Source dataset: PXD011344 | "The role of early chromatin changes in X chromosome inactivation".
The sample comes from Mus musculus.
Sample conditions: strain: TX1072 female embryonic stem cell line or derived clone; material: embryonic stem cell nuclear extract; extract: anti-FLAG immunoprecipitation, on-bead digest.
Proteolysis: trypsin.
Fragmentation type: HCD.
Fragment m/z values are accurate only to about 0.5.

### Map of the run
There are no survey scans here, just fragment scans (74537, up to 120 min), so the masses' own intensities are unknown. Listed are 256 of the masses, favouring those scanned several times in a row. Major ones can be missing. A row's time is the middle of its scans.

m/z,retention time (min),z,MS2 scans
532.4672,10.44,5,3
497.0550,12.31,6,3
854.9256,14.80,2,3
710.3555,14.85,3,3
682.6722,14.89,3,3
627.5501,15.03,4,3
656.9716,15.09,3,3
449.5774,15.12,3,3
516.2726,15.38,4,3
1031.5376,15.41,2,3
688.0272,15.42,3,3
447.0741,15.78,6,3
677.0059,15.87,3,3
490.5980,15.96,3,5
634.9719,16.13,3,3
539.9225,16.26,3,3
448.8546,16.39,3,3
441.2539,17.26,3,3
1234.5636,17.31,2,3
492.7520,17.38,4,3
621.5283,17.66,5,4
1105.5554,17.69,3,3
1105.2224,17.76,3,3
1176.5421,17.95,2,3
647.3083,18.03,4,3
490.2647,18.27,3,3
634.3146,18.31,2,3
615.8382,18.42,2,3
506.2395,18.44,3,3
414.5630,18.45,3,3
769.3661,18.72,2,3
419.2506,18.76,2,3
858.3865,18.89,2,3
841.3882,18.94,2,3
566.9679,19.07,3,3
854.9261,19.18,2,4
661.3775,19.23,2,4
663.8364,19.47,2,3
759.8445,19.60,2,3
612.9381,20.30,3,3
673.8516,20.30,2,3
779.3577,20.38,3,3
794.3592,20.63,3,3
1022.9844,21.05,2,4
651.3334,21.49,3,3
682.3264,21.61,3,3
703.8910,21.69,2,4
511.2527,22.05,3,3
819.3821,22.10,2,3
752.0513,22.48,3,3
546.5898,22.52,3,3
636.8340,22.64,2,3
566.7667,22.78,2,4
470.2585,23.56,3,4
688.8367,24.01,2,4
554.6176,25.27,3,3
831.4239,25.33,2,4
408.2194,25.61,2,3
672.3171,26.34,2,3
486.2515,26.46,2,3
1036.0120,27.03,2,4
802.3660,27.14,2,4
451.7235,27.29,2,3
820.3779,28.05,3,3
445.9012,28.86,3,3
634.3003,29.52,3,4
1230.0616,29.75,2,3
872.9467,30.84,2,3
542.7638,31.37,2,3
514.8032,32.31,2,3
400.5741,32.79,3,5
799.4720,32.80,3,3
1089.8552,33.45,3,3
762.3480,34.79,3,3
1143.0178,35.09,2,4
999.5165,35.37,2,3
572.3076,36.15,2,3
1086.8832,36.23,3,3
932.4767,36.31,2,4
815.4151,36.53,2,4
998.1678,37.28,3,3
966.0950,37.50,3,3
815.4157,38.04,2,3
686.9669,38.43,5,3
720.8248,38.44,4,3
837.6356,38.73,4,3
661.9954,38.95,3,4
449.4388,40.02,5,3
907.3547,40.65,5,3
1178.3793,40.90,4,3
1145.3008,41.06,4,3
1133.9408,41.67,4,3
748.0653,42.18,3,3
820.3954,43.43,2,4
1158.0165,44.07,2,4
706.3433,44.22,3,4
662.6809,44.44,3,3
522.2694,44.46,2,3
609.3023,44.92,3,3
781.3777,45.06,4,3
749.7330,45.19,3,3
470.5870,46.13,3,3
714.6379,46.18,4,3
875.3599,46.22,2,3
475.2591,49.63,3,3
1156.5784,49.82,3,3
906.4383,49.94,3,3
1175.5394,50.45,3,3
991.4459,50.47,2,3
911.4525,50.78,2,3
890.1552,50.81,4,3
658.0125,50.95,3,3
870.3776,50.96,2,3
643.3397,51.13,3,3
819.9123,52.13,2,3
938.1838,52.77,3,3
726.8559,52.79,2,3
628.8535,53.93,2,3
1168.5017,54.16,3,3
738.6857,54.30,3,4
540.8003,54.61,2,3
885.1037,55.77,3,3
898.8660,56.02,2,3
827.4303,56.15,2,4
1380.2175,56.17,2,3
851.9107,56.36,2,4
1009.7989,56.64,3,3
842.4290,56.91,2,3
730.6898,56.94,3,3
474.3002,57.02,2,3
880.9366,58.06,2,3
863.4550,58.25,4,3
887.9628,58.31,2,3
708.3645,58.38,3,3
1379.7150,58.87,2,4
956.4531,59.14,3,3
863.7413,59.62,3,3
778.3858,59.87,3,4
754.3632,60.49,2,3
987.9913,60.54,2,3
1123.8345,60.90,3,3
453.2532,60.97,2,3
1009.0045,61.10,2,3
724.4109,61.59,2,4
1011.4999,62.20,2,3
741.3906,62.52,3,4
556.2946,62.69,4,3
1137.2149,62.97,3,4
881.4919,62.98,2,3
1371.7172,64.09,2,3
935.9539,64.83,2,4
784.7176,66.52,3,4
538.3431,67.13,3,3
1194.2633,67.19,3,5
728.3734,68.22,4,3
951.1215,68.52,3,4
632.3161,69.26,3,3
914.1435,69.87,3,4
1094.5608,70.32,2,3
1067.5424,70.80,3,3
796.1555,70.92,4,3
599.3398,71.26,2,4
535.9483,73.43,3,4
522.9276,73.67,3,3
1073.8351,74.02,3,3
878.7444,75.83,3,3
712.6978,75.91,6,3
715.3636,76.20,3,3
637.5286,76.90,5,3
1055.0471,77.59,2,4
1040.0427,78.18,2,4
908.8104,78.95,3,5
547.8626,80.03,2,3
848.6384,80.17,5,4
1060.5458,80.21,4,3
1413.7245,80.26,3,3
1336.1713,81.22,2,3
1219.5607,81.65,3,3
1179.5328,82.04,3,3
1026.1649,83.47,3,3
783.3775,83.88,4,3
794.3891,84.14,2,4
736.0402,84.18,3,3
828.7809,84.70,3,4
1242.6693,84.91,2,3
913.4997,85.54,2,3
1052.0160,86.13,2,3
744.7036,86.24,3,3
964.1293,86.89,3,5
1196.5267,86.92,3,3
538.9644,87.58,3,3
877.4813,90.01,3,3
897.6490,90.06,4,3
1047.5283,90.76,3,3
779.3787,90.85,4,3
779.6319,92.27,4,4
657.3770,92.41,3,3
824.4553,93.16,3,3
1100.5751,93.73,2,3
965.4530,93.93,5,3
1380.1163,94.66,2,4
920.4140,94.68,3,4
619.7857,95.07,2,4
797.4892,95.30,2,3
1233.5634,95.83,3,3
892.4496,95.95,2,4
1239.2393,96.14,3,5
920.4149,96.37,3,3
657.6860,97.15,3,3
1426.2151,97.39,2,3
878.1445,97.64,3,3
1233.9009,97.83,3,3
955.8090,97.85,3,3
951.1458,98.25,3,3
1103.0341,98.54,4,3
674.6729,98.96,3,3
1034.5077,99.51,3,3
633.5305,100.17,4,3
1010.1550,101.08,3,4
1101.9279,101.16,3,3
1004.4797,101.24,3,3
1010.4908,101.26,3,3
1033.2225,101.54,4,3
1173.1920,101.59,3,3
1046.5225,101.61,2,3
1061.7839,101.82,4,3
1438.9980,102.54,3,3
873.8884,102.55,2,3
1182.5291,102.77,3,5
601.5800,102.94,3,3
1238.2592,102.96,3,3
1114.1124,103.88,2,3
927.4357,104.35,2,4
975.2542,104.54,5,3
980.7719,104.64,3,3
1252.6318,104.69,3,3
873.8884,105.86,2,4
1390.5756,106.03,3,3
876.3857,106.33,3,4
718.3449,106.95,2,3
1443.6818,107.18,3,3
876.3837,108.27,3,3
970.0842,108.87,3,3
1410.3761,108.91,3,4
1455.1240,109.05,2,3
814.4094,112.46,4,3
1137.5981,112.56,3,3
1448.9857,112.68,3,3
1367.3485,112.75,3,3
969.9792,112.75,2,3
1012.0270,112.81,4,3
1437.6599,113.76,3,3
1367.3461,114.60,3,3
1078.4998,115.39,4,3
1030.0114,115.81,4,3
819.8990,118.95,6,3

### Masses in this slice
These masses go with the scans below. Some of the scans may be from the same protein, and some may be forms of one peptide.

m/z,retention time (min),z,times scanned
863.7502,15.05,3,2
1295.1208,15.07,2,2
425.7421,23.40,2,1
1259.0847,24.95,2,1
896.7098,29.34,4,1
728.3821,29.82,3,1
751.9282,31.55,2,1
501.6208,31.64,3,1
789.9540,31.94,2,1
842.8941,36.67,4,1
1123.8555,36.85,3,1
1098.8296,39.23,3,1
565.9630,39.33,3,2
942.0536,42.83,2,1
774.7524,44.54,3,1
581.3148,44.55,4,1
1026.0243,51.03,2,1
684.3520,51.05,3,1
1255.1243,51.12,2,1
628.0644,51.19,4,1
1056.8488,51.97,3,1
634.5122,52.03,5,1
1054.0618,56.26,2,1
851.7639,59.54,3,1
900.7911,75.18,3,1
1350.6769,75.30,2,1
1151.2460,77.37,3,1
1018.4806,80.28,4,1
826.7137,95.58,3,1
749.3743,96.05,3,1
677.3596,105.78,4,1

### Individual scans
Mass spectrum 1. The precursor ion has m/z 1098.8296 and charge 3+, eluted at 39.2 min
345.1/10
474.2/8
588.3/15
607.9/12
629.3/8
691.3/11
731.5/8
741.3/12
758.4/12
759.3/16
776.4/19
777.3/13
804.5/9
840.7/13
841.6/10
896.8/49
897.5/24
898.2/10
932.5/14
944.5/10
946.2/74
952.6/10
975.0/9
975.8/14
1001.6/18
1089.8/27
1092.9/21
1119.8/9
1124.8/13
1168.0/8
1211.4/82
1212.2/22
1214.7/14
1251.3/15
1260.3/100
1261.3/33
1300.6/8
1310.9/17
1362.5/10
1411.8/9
Leading candidate: GSEAESNTPSSASAQPQLNGS[+79.9663]PGKQLCPSQTR
Certainty: probable
Matched peaks: {"y24^2": 1260.3, "y24-H3PO4^2 or y23^2": 1211.4, "y17^2": 946.2, "y16^2": 897.5, "p-H2O^3": 1092.9, "b8": 776.4, "y25^2": 1310.9, "b8-NH3": 759.3, "y24-H2O^2": 1251.3, "y5": 588.3, "y11": 1214.7, "y8": 932.5, "y21^2": 1124.8, "y24^3": 840.7, "b8-H2O": 758.4, "y11^2": 607.9, "y6": 691.3, "b4": 345.1, "y27-H3PO4^2": 1362.5, "y7": 804.5, "b5": 474.2, "y22^2": 1168.0}

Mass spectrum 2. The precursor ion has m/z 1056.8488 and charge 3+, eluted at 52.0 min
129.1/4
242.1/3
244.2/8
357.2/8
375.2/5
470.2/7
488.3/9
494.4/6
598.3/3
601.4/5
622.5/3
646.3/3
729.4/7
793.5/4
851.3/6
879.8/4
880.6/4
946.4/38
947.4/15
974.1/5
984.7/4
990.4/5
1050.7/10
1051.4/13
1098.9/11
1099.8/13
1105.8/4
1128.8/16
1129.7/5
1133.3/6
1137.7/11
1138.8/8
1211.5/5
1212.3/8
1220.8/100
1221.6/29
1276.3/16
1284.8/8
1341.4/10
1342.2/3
Leading candidate: ISESALQPSPPPRGDYDDEVFMKDLHPK
Certainty: probable
Matched peaks: {"y21^2": 1220.8, "y19^2": 1128.8, "y23^2": 1341.4, "b5": 488.3, "y2": 244.2, "y22^2": 1284.8, "b5-H2O": 470.2, "b7": 729.4, "y4": 494.4, "y16-H2O^2": 974.1, "b6": 601.4, "y26^3": 990.4, "y1-H2O": 129.1, "y10^2": 622.5}

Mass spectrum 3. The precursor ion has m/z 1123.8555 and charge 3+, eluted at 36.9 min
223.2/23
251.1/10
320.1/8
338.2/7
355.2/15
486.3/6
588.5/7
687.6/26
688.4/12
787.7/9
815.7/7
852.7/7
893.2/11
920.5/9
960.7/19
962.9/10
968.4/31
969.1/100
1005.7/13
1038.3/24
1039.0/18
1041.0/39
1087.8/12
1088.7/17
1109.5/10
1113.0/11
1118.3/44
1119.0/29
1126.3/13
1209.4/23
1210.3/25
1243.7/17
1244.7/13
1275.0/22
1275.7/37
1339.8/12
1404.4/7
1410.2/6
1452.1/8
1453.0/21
Leading candidate: SYSEPEKMNEVGVSEEAEPTPCGPPRPAQ[+0.9840]PR
Certainty: outside chance
Other contenders: SYSEPEKMNEVGVSEEAEPTPCGPPRPAQPR with an M+1 precursor (outside chance)
Matched peaks for the leading candidate: {"p-H2O^3": 1118.3, "y29^3": 1041.0, "y27^3": 968.4, "a2": 223.2, "y23^2": 1209.4, "y24^2 or b24^2": 1275.0, "y18^2": 960.7, "y25^3": 893.2, "b2": 251.1, "y15^2": 787.7, "y27^2": 1452.1, "b3-H2O": 320.1, "y16^2": 852.7, "b3": 338.2}

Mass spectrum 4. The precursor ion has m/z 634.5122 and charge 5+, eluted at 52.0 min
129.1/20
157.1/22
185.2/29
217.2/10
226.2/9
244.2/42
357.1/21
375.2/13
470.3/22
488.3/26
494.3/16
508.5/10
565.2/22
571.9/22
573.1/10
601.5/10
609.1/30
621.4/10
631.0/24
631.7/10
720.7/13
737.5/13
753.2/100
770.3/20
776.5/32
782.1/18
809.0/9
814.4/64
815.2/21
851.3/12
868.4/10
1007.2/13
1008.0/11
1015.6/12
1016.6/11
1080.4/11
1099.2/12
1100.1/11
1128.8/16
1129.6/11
Same neutral mass as scan 2, at another charge and at about the same time. Recurring here: scan 2's b5, b6, y2, y4 and y19^2.
Leading candidate: ISESALQPSPPPRGDYDDEVFMKDLHPK
Certainty: probable
Matched peaks: {"y19^3": 753.2, "y21^3": 814.4, "y2": 244.2, "b5": 488.3, "p-H2O^5": 631.0, "b5-H2O": 470.3, "y1-H2O": 129.1, "y20^3": 782.1, "y19^2": 1128.8, "y4": 494.3, "y6": 737.5, "y18^3": 720.7, "y8": 1015.6, "y18^2": 1080.4, "y8^2": 508.5, "b6": 601.5, "y7": 868.4, "y2-H2O": 226.2}

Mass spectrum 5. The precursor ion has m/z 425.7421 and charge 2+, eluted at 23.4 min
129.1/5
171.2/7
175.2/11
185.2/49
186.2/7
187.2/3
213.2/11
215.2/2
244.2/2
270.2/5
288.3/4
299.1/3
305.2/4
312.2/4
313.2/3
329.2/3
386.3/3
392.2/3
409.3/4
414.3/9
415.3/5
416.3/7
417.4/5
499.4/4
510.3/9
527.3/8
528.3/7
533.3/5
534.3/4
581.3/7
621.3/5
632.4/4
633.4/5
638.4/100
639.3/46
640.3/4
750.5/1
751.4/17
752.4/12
Leading candidate: VLGATSFR
Certainty: secure
Matched peaks: {"y6": 638.4, "a2": 185.2, "y6 iso1": 639.3, "y7": 751.4, "b2": 213.2, "y1": 175.2, "a5": 414.3, "y4": 510.3, "y5": 581.3, "b3": 270.2, "y6-NH3": 621.3, "y2-NH3": 305.2, "y3": 409.3, "y3-NH3": 392.2}

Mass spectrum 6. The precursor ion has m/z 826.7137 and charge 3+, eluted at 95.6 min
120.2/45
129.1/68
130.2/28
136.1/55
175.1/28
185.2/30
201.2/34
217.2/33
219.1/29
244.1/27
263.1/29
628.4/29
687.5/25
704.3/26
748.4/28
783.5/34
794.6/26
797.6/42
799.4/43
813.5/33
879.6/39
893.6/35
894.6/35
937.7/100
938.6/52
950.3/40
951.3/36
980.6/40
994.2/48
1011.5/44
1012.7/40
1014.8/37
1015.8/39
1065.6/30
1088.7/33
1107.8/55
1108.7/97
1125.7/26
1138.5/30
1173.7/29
Leading candidate: DKAKEDTTGPEEAGDVDDLLDMI with an M+1 precursor
Certainty: probable
Matched peaks: {"b18^2": 937.7, "b21^2": 1107.8, "b19^2": 994.2, "b16-H2O^2": 813.5, "b22^2": 1173.7, "y2": 263.1, "b2": 244.1, "b6": 687.5}

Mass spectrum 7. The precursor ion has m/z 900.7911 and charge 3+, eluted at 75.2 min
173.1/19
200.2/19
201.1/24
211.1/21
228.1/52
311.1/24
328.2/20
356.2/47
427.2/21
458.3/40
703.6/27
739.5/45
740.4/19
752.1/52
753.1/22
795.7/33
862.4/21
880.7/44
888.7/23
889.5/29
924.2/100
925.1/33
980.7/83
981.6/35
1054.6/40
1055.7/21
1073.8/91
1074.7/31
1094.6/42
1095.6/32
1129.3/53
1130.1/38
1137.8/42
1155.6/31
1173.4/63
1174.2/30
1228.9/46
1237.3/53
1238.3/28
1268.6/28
Leading candidate: VQQAQWLSGLSPHSSPEEPALPWR
Certainty: secure
Matched peaks: {"y17^2": 924.2, "y19^2": 1073.8, "y18^2": 980.7, "y21^2": 1173.4, "y22^2": 1237.3, "b2": 228.1, "y13^2": 752.1, "b3": 356.2, "y6": 739.5, "y16^2": 880.7, "y20^2": 1137.8, "y9": 1094.6, "y3": 458.3, "y14^2": 795.7, "y9 iso1": 1095.6, "y11": 1268.6, "y12^2": 703.6, "b2-NH3": 211.1, "b4": 427.2, "a3": 328.2, "a2": 200.2, "y6 iso1": 740.4}

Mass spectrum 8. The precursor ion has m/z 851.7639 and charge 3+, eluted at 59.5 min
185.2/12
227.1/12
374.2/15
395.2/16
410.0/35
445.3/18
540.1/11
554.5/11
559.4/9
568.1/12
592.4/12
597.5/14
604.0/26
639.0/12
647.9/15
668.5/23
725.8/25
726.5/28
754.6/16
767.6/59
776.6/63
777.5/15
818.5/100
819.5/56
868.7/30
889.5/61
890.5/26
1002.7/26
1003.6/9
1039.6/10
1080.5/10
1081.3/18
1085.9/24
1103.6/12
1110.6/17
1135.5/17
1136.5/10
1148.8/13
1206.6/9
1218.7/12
Leading candidate: WAHAVREDGLAEDTLAPEFANLK
Certainty: secure
Matched peaks: {"y7": 818.5, "b14^2": 776.6, "y8": 889.5, "b14-H2O^2": 767.6, "y7 iso1": 819.5, "y7^2": 410.0, "b16^2": 868.7, "b11^2": 604.0, "y8 iso1": 890.5, "y9": 1002.7, "b13^2": 725.8, "b12^2": 668.5, "y4 or y8^2": 445.3, "b10": 1135.5, "b3": 395.2, "y3": 374.2, "y21^2": 1148.8, "y5": 592.4, "y11": 1218.7, "y10": 1103.6, "b10 iso1": 1136.5, "y20^2": 1080.5, "b11": 1206.6, "y9 iso1": 1003.6}

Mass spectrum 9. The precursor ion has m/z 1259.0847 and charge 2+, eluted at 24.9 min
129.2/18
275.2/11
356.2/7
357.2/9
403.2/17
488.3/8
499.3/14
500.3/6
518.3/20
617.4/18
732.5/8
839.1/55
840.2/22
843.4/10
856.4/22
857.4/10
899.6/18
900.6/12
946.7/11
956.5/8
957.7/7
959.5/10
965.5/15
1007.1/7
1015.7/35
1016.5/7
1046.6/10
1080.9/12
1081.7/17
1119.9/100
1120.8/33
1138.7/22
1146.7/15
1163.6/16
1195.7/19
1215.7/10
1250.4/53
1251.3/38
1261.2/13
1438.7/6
Leading candidate: IKDMPEELQEEEGQEDVNEKK
Certainty: secure
Matched peaks: {"p-H2O^2": 1250.4, "y17^2": 1015.7, "y19^2": 1138.7, "y4": 518.3, "b10-H2O": 1195.7, "y5": 617.4, "y1-H2O": 129.2, "y18^2": 1080.9, "y2": 275.2, "b7": 843.4, "y9": 1046.6, "b3": 357.2, "b4": 488.3, "b8": 956.5, "y6": 732.5}

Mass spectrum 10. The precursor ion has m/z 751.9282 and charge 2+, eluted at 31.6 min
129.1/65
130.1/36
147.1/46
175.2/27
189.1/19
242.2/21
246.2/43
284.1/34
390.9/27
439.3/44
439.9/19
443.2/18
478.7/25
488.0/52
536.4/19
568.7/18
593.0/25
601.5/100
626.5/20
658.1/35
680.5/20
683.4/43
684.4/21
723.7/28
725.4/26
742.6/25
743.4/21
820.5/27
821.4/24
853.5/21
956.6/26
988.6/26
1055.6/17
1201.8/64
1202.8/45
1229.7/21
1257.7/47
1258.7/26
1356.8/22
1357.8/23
Leading candidate: TSLPQRPPPPWVK
Certainty: secure
Matched peaks: {"y10^2": 601.5, "y1-H2O": 129.1, "y10": 1201.8, "b9^2": 488.0, "b11": 1257.7, "y1": 147.1, "y10 iso1": 1202.8, "b8^2": 439.3, "b6": 683.4, "y2": 246.2, "y11^2": 658.1, "b3-H2O": 284.1, "y7": 820.5, "b7^2": 390.9, "b9-H2O": 956.6, "b11 iso1": 1258.7, "b12 iso1": 1357.8, "b12": 1356.8, "b6 iso1": 684.4, "a11": 1229.7, "y5": 626.5, "b10^2": 536.4, "b2": 189.1}

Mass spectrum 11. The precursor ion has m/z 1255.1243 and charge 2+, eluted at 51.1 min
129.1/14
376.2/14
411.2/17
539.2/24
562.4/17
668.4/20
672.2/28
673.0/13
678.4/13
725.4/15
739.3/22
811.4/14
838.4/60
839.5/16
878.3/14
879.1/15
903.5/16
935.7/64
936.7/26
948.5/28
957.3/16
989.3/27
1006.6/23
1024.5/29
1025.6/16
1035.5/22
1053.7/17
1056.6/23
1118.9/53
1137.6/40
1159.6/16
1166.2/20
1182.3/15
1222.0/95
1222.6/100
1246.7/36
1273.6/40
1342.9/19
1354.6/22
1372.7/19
Leading candidate: ASDHKEAVSVLVNCPAYYSVSAAK
Certainty: secure
Matched peaks: {"b8": 838.4, "y21^2": 1118.9, "y12": 1273.6, "b11": 1137.6, "b10": 1024.5, "b5": 539.2, "b10-H2O": 1006.6, "y10": 1056.6, "b7": 739.3, "y13-H2O": 1354.6, "b6": 668.4, "y13": 1372.7, "b4": 411.2, "y6": 562.4, "y11": 1159.6, "b8 iso1": 839.5, "b10 iso1": 1025.6, "b23^2": 1182.3, "y7": 725.4, "y1-H2O": 129.1, "y4": 376.2, "b16^2": 811.4}

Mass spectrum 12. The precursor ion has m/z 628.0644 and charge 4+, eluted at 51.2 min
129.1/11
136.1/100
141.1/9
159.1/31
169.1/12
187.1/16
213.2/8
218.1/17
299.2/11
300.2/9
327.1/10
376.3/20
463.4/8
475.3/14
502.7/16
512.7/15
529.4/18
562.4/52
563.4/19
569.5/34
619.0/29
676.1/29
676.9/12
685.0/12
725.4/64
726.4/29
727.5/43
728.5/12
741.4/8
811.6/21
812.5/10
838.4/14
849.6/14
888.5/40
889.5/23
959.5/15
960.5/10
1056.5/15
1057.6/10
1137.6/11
Same neutral mass as scan 11, at another charge and at about the same time. The peaks in common include that scan's b8, b11, b16^2, y4, y6, y7 and y10.
Leading candidate: ASDHKEAVSVLVNCPAYYSVSAAK
Certainty: secure
Matched peaks: {"immonium Y": 136.1, "y7": 725.4, "y6": 562.4, "b14^2": 727.5, "y8": 888.5, "b11^2": 569.5, "b2": 159.1, "b12^2": 619.0, "y7 iso1": 726.4, "b13^2": 676.1, "y8 iso1": 889.5, "b16^2": 811.6, "y4": 376.3, "y6 iso1": 563.4, "y2": 218.1, "y10": 1056.5, "y9": 959.5, "b10^2": 512.7, "y5": 475.3, "b8": 838.4, "y1-H2O": 129.1, "b11": 1137.6, "y9 iso1": 960.5, "y10 iso1": 1057.6, "b2-H2O": 141.1, "b9^2": 463.4, "b21^3": 741.4}

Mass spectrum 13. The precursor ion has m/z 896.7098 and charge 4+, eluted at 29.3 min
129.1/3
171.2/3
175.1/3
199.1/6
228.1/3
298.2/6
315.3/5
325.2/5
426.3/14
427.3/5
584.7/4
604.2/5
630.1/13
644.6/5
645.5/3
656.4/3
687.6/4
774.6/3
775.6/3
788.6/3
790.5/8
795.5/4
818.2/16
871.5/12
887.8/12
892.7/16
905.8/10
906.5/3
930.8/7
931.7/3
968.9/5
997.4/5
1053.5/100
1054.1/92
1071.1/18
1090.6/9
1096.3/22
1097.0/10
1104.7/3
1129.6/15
Leading candidate: TPVQ[+0.9840]PASLPLRGEQEAVPHSDDGGGRHHLGLAQR
Certainty: outside chance
Other contenders: TPVQPASLPLRGEQEAVPHSDDGGGRHHLGLAQ[+0.9840]R (outside chance); TPVQPASLPLRGEQEAVPHSDDGGGRHHLGLAQR with an M+1 precursor (outside chance); TPVQPASLPLRGEQ[+0.9840]EAVPHSDDGGGRHHLGLAQR (outside chance)
Matched peaks for the leading candidate: {"y30^3": 1053.5, "y31^3": 1096.3, "b31^3": 1071.1, "y32^3": 1129.6, "y12^2": 630.1, "b17^2": 887.8, "b21-H2O^2": 1097.0, "y17^2": 905.8, "y31-H2O^3 or y31-NH3^3": 1090.6, "b3": 298.2, "b2": 199.1, "y17^3": 604.2, "y28^3": 997.4, "y13^2": 687.6, "b8": 795.5, "a2": 171.2, "y15^2": 788.6, "y1": 175.1}

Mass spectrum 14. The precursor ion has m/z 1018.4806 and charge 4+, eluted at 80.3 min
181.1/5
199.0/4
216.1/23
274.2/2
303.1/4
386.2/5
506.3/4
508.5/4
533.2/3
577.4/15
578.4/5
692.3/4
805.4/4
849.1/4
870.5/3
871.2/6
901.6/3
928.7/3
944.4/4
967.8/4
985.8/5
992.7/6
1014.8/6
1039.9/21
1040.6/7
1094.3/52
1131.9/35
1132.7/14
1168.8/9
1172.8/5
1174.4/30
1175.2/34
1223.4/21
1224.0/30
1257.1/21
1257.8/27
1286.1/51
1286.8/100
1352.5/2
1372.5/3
Leading candidate: SQSTFQLYSEAEREASWSEDRPGTPESPLLDAPFSR
Certainty: probable
Matched peaks: {"y34^3": 1286.1, "y30^3": 1131.9, "y31^3": 1174.4, "b2": 216.1, "y28^3": 1039.9, "y32^3": 1223.4, "y33^3": 1257.1, "y5": 577.4, "y18^2": 992.7, "y5 iso1": 578.4, "y21^2": 1172.8, "b4-H2O": 386.2, "y26^3": 967.8, "b3": 303.1, "y6": 692.3, "y4": 506.3, "b2-NH3": 199.0, "y7": 805.4, "y9^2": 508.5, "y16^2": 870.5, "b5-H2O": 533.2}

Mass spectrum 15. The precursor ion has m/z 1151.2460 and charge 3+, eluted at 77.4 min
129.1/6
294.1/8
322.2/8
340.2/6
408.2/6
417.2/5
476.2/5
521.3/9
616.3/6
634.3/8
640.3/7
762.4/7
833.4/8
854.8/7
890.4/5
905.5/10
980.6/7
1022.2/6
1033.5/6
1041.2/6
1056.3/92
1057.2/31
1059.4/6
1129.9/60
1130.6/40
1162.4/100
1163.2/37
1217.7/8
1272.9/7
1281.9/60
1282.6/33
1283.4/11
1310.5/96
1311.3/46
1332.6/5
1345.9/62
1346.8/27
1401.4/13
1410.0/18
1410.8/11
Leading candidate: AQSAYLQAGPAAPDGPGLASACSLSSLREPEALPR
Certainty: uncertain
Matched peaks: {"y23^2": 1162.4, "y27^2": 1310.5, "y21^2": 1056.3, "y28^2": 1345.9, "y26^2": 1281.9, "y29^2": 1410.0, "b5": 521.3, "b6": 634.3, "b7": 762.4, "y26^3": 854.8, "y26-H2O^2": 1272.9, "b4-H2O": 340.2, "b6-H2O": 616.3, "b9": 890.4}

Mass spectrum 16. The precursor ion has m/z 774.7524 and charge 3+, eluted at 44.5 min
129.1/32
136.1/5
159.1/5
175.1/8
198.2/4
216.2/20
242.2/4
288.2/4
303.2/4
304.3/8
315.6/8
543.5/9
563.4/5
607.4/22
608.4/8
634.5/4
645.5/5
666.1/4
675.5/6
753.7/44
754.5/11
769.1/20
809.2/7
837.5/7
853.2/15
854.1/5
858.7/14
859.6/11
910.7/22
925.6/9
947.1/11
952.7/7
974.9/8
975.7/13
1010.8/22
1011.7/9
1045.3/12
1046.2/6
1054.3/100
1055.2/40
Leading candidate: SKSAEDLLERSDTLAVPVHVR
Certainty: secure
Matched peaks: {"y19^2": 1054.3, "y16^2": 910.7, "y5": 607.4, "y18^2": 1010.8, "b2": 216.2, "p-H2O^3": 769.1, "y15^2": 853.2, "b16^2": 858.7, "y19-H2O^2": 1045.3, "y1": 175.1, "y17^2": 974.9, "y5 iso1": 608.4, "y5^2": 304.3, "b15^2": 809.2, "y12^2": 675.5, "b3": 303.2, "b2-H2O": 198.2}

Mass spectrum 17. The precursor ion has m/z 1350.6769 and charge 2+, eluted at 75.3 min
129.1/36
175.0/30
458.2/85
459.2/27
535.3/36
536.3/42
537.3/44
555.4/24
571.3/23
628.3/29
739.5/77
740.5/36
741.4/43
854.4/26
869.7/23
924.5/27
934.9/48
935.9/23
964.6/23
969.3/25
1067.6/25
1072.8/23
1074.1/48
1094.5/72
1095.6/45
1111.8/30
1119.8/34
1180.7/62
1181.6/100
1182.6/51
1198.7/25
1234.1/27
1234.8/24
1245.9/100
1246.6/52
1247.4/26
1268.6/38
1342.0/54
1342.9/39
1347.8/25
Same neutral mass as scan 7, in a different charge state and at about the same time. The peaks in common include that scan's y3, y6, y9 and y11.
Leading candidate: VQQAQWLSGLSPHSSPEEPALPWR
Certainty: secure
Matched peaks: {"y10": 1181.6, "y3": 458.2, "y6": 739.5, "y9": 1094.5, "b11-H2O": 1180.7, "p-H2O^2": 1342.0, "y10 iso1": 1182.6, "y9 iso1": 1095.6, "b5-H2O": 537.3, "b6": 741.4, "y11": 1268.6, "y6 iso1": 740.5, "y1": 175.0, "y3 iso1": 459.2, "b8-NH3": 924.5, "b7": 854.4, "b11": 1198.7, "b5": 555.4, "y4": 571.3}

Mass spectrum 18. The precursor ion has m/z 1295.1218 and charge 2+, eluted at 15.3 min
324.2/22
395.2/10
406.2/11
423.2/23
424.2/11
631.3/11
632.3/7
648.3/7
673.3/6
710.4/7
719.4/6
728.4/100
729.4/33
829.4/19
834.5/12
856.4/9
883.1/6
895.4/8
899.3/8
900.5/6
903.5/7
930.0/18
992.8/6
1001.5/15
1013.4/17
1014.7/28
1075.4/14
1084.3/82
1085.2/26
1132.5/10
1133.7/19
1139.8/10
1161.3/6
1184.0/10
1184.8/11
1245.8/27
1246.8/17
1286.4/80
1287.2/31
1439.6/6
Leading candidate: EGHVPGAAHSEGSQIMTATPPQTSAK
Certainty: secure
Matched peaks: {"y7": 728.4, "y22^2": 1084.3, "p-H2O^2": 1286.4, "y7 iso1": 729.4, "y12": 1245.8, "b4": 423.2, "b3": 324.2, "y23^2": 1133.7, "y8": 829.4, "y12 iso1": 1246.8, "y10": 1001.5, "y4": 406.2, "y6": 631.3, "a4": 395.2, "y11": 1132.5, "b9": 856.4, "y7-H2O": 710.4, "b7": 648.3, "b15-H2O": 1439.6, "b8": 719.4}

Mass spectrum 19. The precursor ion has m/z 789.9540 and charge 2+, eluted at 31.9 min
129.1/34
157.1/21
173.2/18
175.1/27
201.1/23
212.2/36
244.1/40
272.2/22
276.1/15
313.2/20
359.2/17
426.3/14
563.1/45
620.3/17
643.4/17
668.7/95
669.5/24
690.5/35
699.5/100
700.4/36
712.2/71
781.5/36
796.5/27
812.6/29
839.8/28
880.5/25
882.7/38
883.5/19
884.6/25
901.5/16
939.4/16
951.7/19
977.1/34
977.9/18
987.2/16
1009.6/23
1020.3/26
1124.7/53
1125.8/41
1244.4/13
Leading candidate: GVSPNPSKIPVLSQR
Certainty: secure
Matched peaks: {"y6": 699.5, "y12^2": 668.7, "y13^2": 712.2, "y10": 1124.7, "y10^2": 563.1, "y10 iso1": 1125.8, "b3": 244.1, "y6 iso1": 700.4, "a2": 129.1, "y7": 812.6, "y1": 175.1, "b9": 880.5, "y9-H2O": 1009.6, "b2": 157.1, "a4": 313.2}

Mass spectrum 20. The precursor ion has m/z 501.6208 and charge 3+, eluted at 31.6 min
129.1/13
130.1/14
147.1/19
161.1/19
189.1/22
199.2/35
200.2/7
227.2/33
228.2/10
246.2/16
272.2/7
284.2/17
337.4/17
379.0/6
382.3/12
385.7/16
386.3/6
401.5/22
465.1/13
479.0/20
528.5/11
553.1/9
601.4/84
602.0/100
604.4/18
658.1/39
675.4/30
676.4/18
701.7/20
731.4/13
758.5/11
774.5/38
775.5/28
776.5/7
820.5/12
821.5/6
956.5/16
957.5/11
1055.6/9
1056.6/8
The same neutral mass as scan 10, in a different charge state and at about the same time. Recurring here: that scan's b2, y1, y2, y7, y10^2 and y11^2.
Leading candidate: TSLPQRPPPPWVK
Certainty: secure
Matched peaks: {"y10^2": 601.4, "y11^2": 658.1, "b2": 189.1, "y10^3": 401.5, "y12^2": 701.7, "b9-H2O^2": 479.0, "y1": 147.1, "a2": 161.1, "b3-H2O": 284.2, "b9-H2O": 956.5, "y2": 246.2, "y1-NH3": 130.1, "y1-H2O": 129.1, "y7": 820.5, "b9-H2O iso1": 957.5, "y9^2": 553.1, "y7 iso1": 821.5}

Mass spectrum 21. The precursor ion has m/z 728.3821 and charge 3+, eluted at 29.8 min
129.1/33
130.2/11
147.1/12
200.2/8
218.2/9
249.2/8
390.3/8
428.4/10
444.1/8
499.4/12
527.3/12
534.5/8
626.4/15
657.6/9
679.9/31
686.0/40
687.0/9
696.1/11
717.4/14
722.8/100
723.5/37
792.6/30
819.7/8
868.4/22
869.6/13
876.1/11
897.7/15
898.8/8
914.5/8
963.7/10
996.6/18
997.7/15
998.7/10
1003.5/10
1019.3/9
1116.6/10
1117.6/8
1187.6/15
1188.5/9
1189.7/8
Leading candidate: TSEDIRTEALAKEIVHQDK
Certainty: secure
Matched peaks: {"y1-H2O": 129.1, "b18^3": 679.9, "y7": 868.4, "y8": 996.6, "b11": 1187.6, "y5 or y11^2": 626.4, "b16^2": 897.7, "y7 iso1": 869.6, "y4": 527.3, "y1": 147.1, "y15^2": 876.1, "b9": 1003.5, "b10": 1116.6, "b18^2": 1019.3, "b11 iso1": 1188.5, "b8-H2O": 914.5, "y14^2": 819.7, "y3": 390.3, "y9^2": 534.5, "b10 iso1": 1117.6}

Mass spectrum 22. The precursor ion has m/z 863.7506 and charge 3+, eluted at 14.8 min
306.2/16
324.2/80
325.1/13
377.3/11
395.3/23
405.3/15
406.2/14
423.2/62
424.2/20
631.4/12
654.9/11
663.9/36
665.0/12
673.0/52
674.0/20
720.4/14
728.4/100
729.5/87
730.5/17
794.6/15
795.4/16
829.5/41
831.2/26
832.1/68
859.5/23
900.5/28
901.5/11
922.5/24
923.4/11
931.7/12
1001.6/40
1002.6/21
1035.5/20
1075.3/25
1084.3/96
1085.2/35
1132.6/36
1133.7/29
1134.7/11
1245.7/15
The same neutral mass as scan 18, in a different charge state. The peaks in common include scan 18's b4, y6, y7, y8, y10, y11, y12 and y22^2.
Leading candidate: EGHVPGAAHSEGSQIMTATPPQTSAK
Certainty: secure
Matched peaks: {"y7": 728.4, "y22^2": 1084.3, "b3": 324.2, "b4": 423.2, "b14^2": 673.0, "y8": 829.5, "y10": 1001.6, "y11": 1132.6, "b14-H2O^2": 663.9, "y9": 900.5, "y22-H2O^2": 1075.3, "b19-H2O^2": 922.5, "a4": 395.3, "y10 iso1": 1002.6, "b4 iso1": 424.2, "y21^2": 1035.5, "b3-H2O": 306.2, "y12": 1245.7, "b4-H2O": 405.3, "b15-H2O^2": 720.4, "y6": 631.4, "b19^2": 931.7, "y9 iso1": 901.5}

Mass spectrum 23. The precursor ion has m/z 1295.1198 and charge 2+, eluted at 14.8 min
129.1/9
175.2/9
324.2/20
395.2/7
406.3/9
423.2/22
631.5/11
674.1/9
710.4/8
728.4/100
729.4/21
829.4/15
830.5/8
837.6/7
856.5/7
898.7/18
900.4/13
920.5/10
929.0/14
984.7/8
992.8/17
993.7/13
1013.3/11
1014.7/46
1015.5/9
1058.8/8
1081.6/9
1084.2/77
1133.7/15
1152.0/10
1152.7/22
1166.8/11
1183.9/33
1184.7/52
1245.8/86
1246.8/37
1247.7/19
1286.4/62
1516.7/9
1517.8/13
Same precursor as scan 18. Recurring here: that scan's b9, y4, y6, y7, y8, y12, y22^2 and y23^2.
Leading candidate: EGHVPGAAHSEGSQIMTATPPQTSAK
Certainty: probable
Matched peaks: {"y7": 728.4, "y12": 1245.8, "y22^2": 1084.2, "p-H2O^2": 1286.4, "y12 iso1": 1246.8, "b4": 423.2, "y7 iso1": 729.4, "b3": 324.2, "y23^2": 1133.7, "y8": 829.4, "y9": 900.4, "y15": 1517.8, "y6": 631.5, "y1-H2O": 129.1, "y4": 406.3, "y7-H2O": 710.4, "y10-NH3": 984.7, "y8 iso1": 830.5, "a4": 395.2, "b9": 856.5}

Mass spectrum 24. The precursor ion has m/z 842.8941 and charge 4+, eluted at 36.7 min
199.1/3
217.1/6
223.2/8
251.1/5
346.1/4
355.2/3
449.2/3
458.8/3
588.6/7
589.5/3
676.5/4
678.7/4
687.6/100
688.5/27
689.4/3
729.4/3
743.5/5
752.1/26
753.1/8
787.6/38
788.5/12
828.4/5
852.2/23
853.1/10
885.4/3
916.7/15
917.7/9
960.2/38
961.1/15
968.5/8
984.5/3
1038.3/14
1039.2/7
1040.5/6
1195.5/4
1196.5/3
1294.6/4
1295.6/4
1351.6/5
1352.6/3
Leading candidate: SYSEPEKMNEVGVSEEAEPTPCGPPRPAQPR
Certainty: probable
Matched peaks: {"y13^2": 687.6, "y15^2": 787.6, "y18^2": 960.2, "y14^2": 752.1, "y16^2": 852.2, "y17^2": 916.7, "y20^2 or b19-H2O^2": 1038.3, "a2": 223.2, "y11^2": 588.6, "y29^3": 1040.5, "b2": 251.1, "b12": 1351.6, "b12^2": 676.5, "b11": 1294.6, "b10": 1195.5, "b11 iso1": 1295.6, "b12 iso1": 1352.6, "b10 iso1": 1196.5, "b4-H2O": 449.2}

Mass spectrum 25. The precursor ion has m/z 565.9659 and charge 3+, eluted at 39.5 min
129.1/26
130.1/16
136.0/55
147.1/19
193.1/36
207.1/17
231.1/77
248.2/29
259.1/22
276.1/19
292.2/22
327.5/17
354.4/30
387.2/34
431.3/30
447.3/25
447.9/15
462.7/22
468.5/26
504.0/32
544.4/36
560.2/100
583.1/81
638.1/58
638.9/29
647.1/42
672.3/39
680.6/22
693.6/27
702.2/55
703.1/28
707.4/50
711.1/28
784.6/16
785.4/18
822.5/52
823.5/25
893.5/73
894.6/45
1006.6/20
Leading candidate: QFQQSALADYIQRK
Certainty: secure
Matched peaks: {"p-H2O^3": 560.2, "y10^2": 583.1, "y7": 893.5, "immonium Y": 136.0, "y6": 822.5, "y5": 707.4, "y7 iso1": 894.6, "y11^2": 647.1, "b6-H2O": 672.3, "y4": 544.4, "b3-NH3": 387.2, "y8^2": 504.0, "y3": 431.3, "y5^2": 354.4, "a2": 248.2, "y12^2": 711.1, "y1-H2O": 129.1, "y7^2": 447.3, "y6 iso1": 823.5, "b2-NH3": 259.1, "y8": 1006.6, "y1": 147.1, "b2": 276.1, "b7-H2O": 785.4, "y13^2": 784.6}

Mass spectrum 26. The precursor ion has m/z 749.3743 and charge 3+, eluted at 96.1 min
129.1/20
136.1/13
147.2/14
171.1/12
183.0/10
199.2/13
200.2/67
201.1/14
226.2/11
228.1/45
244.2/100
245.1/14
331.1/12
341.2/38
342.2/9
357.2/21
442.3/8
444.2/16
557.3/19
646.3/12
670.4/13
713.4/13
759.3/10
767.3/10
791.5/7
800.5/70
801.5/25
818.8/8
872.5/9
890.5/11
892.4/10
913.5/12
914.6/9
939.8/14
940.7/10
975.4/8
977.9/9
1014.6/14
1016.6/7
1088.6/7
Leading candidate: no reliable match

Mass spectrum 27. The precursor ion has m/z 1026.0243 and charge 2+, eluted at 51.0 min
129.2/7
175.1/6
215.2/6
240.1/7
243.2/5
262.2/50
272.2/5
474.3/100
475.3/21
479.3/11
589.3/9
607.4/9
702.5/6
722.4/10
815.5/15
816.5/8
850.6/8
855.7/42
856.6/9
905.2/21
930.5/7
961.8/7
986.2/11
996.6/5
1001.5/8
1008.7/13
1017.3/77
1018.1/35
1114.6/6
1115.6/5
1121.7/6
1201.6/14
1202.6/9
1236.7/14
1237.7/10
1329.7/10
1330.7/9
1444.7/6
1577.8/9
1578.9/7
Leading candidate: EIVHQDKSLADILDPDSR
Certainty: secure
Matched peaks: {"y4": 474.3, "p-H2O^2": 1017.3, "y2": 262.2, "y15^2": 855.7, "y4 iso1": 475.3, "y16^2": 905.2, "y7": 815.5, "y11": 1201.6, "b11": 1236.7, "b4": 479.3, "b6": 722.4, "y12": 1329.7, "b11 iso1": 1237.7, "y5 or b5-H2O": 589.3, "y11 iso1": 1202.6, "y12 iso1": 1330.7, "b5": 607.4, "b14": 1577.8, "b7": 850.6, "y7 iso1": 816.5, "y9": 1001.5, "y8": 930.5, "y17^2": 961.8, "b14 iso1": 1578.9, "b10": 1121.7, "y6": 702.5, "y10": 1114.6, "y1": 175.1, "a2": 215.2, "b2": 243.2, "y10 iso1": 1115.6}

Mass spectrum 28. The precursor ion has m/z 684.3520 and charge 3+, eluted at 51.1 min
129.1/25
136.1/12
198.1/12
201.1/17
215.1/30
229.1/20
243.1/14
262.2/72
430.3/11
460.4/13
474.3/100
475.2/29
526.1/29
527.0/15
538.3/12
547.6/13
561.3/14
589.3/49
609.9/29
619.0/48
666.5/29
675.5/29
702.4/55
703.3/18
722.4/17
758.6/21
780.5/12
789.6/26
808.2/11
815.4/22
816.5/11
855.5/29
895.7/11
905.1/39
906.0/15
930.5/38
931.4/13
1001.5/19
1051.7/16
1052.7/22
The same neutral mass as scan 27, at another charge and at about the same time. The peaks in common include that scan's y2, y4, y6, y7, y8, y9, y15^2 and y16^2.
Leading candidate: EIVHQDKSLADILDPDSR
Certainty: secure
Matched peaks: {"y4": 474.3, "y2": 262.2, "y6": 702.4, "y5": 589.3, "b11^2": 619.0, "y16^2": 905.1, "y8": 930.5, "a2": 215.1, "b9^2": 526.1, "b11-H2O^2": 609.9, "y15^2": 855.5, "y4 iso1": 475.2, "b12-H2O^2": 666.5, "b12^2": 675.5, "b14^2": 789.6, "y7": 815.4, "y9": 1001.5, "y6 iso1": 703.3, "b6": 722.4, "b10^2": 561.3, "b2": 243.1, "y8 iso1": 931.4, "b14-H2O^2": 780.5, "y7 iso1": 816.5, "b16^2": 895.7}

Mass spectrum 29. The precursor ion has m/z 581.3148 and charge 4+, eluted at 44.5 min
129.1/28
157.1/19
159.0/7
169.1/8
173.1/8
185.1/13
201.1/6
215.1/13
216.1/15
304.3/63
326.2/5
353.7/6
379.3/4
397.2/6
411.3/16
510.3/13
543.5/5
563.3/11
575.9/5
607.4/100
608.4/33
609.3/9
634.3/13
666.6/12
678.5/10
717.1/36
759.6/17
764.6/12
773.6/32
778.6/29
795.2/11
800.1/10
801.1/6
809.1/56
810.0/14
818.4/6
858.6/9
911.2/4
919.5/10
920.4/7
Same neutral mass as scan 16, in a different charge state and at about the same time. Shared peaks include that scan's b2, b15^2, b16^2, y5 and y5^2.
Leading candidate: SKSAEDLLERSDTLAVPVHVR
Certainty: probable
Matched peaks: {"y5": 607.4, "y5^2": 304.3, "b15^2": 809.1, "b13^2": 717.1, "y5 iso1": 608.4, "b14^2": 773.6, "y1-H2O": 157.1, "y7-H2O": 759.6, "y3": 411.3, "b2": 216.1, "y4": 510.3, "b12^2 or y12-H2O^2": 666.6, "b14-H2O^2": 764.6, "b15-H2O^2": 800.1, "b16^2": 858.6, "y6^2": 353.7}

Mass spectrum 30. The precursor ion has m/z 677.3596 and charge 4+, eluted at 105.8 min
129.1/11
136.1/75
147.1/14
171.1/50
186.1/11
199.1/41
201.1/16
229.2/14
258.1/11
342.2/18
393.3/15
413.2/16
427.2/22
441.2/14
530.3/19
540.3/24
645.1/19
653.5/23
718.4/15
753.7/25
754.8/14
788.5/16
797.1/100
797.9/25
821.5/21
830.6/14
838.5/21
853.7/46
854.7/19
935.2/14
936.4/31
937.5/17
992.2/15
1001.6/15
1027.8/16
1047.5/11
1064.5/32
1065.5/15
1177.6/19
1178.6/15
Leading candidate: VVLDILANYLSAEQLQDYQHFVK
Certainty: secure
Matched peaks: {"y13^2": 797.1, "immonium Y": 136.1, "a2": 171.1, "y14^2": 853.7, "b2": 199.1, "y8": 1064.5, "y7": 936.4, "y12^2": 753.7, "b5": 540.3, "b6 or y10^2": 653.5, "b4": 427.2, "y6": 821.5, "b8": 838.5, "y9": 1177.6, "y4": 530.3, "y7 iso1": 937.5, "y17^2": 1027.8, "y8 iso1": 1065.5, "y3": 393.3, "b9": 1001.6, "y9 iso1": 1178.6, "y16^2": 992.2, "y1": 147.1, "y15^2": 935.2, "y2-NH3": 229.2, "y8-NH3": 1047.5, "y1-H2O": 129.1}

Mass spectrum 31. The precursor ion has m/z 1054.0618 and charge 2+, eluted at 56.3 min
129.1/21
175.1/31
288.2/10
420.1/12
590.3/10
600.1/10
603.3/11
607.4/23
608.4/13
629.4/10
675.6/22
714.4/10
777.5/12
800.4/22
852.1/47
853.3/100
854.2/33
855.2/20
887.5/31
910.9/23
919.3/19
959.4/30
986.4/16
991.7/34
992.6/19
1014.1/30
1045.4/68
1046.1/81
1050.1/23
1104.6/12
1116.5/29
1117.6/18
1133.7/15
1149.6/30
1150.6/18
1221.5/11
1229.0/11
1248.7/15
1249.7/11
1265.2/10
Relative to scan 16, the neutral mass is about 215.13 Da lighter. The peaks in common include scan 16's y1, y5, y12^2, y15^2 and y16^2.
Leading candidate: SAEDLLERSDTLAVPVHVR
Certainty: probable
Matched peaks: {"y15^2": 853.3, "p-H2O^2": 1045.4, "y9": 991.7, "y1": 175.1, "b10": 1116.5, "y16^2": 910.9, "y5": 607.4, "y12^2": 675.6, "y9 iso1": 992.6, "b10 iso1": 1117.6, "y7": 777.5, "b6": 629.4, "y5-NH3": 590.3, "b3": 288.2}

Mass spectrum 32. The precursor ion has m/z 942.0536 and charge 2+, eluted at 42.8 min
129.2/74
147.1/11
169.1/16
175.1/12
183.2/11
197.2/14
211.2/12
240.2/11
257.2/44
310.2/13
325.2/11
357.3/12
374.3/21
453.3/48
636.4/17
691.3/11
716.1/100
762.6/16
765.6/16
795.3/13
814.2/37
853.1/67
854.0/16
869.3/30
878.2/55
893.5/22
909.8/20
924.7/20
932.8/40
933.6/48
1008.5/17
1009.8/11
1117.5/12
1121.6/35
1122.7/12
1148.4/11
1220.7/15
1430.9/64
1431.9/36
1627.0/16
Leading candidate: KKPVPLVLDQEYVNLK
Certainty: secure
Matched peaks: {"y12^2": 716.1, "y1-H2O": 129.2, "y12": 1430.9, "y15^2": 878.2, "b4": 453.3, "b2": 257.2, "p-H2O^2": 932.8, "y14^2": 814.2, "y12 iso1": 1431.9, "y9": 1121.6, "b15^2 or y15-H2O^2": 869.3, "y7": 893.5, "y3": 374.3, "y5": 636.4, "y8": 1008.5, "y14": 1627.0, "y13^2 or y6": 765.6, "b7": 762.6, "y10": 1220.7, "y9 iso1": 1122.7, "y3-NH3": 357.3, "y1": 147.1, "b2-NH3": 240.2}

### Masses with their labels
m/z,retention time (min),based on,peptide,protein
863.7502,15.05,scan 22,EGHVPGAAHSEGSQIMTATPPQTSAK,Shroom3
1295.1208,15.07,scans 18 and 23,EGHVPGAAHSEGSQIMTATPPQTSAK,Shroom3
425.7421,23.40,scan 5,VLGATSFR,Shroom3
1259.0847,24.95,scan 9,IKDMPEELQEEEGQEDVNEKK,Shroom3
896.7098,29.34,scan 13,TPVQ[+0.9840]PASLPLRGEQEAVPHSDDGGGRHHLGLAQR (only a guess),"Troap, if the peptide is right"
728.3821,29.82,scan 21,TSEDIRTEALAKEIVHQDK,Shroom3
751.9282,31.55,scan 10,TSLPQRPPPPWVK,Shroom3
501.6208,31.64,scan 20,TSLPQRPPPPWVK,Shroom3
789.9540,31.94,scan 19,GVSPNPSKIPVLSQR,Troap
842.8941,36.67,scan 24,SYSEPEKMNEVGVSEEAEPTPCGPPRPAQPR,Shroom3
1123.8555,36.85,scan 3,SYSEPEKMNEVGVSEEAEPTPCGPPRPAQ[+0.9840]PR (only a guess),"Shroom3, if the peptide is right"
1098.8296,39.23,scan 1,GSEAESNTPSSASAQPQLNGS[+79.9663]PGKQLCPSQTR,Shroom3
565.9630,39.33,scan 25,QFQQSALADYIQRK,Shroom3
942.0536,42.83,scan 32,KKPVPLVLDQEYVNLK,Ccnl2
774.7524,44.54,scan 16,SKSAEDLLERSDTLAVPVHVR,Shroom3
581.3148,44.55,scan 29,SKSAEDLLERSDTLAVPVHVR,Shroom3
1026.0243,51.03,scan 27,EIVHQDKSLADILDPDSR,Shroom3
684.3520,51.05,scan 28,EIVHQDKSLADILDPDSR,Shroom3
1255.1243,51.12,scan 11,ASDHKEAVSVLVNCPAYYSVSAAK,Shroom3
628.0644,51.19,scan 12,ASDHKEAVSVLVNCPAYYSVSAAK,Shroom3
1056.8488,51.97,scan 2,ISESALQPSPPPRGDYDDEVFMKDLHPK,Shroom3
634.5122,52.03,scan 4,ISESALQPSPPPRGDYDDEVFMKDLHPK,Shroom3
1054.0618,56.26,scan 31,SAEDLLERSDTLAVPVHVR,Shroom3
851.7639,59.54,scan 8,WAHAVREDGLAEDTLAPEFANLK,Shroom3
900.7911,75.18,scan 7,VQQAQWLSGLSPHSSPEEPALPWR,Troap
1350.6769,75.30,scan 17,VQQAQWLSGLSPHSSPEEPALPWR,Troap
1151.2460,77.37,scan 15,AQSAYLQAGPAAPDGPGLASACSLSSLREPEALPR (uncertain),"Shroom3, if the peptide is right"
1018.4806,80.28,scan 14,SQSTFQLYSEAEREASWSEDRPGTPESPLLDAPFSR,Shroom3
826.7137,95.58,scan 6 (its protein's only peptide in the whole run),DKAKEDTTGPEEAGDVDDLLDMI with an M+1 precursor,Xrcc5 (rests on one peptide)
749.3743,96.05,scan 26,no label,-
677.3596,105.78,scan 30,VVLDILANYLSAEQLQDYQHFVK,Shroom3

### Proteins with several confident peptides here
- Scans 1, 2, 4, 5, 8, 9, 10, 11, 12, 14, 16, 18, 20, 21, 22, 23, 24, 25, 27, 28, 29, 30 and 31: 16 peptides of Protein Shroom3 (Shroom3, Q9QXN0). These scans cover residues 886-921, 934-941, 1012-1042, 1074-1087, 1217-1237, 1414-1449, 1476-1503, 1571-1628, 1652-1681, 1723-1746, 1753-1773 and 1894-1916 of its 1986 residues. Scans 3 and 15 may belong here too.
- Scans 7, 17 and 19: 2 peptides of Tastin (Troap, B7ZNG4). These scans cover residues 14-28 and 328-351 of its 668 residues. Scan 13 may belong here too.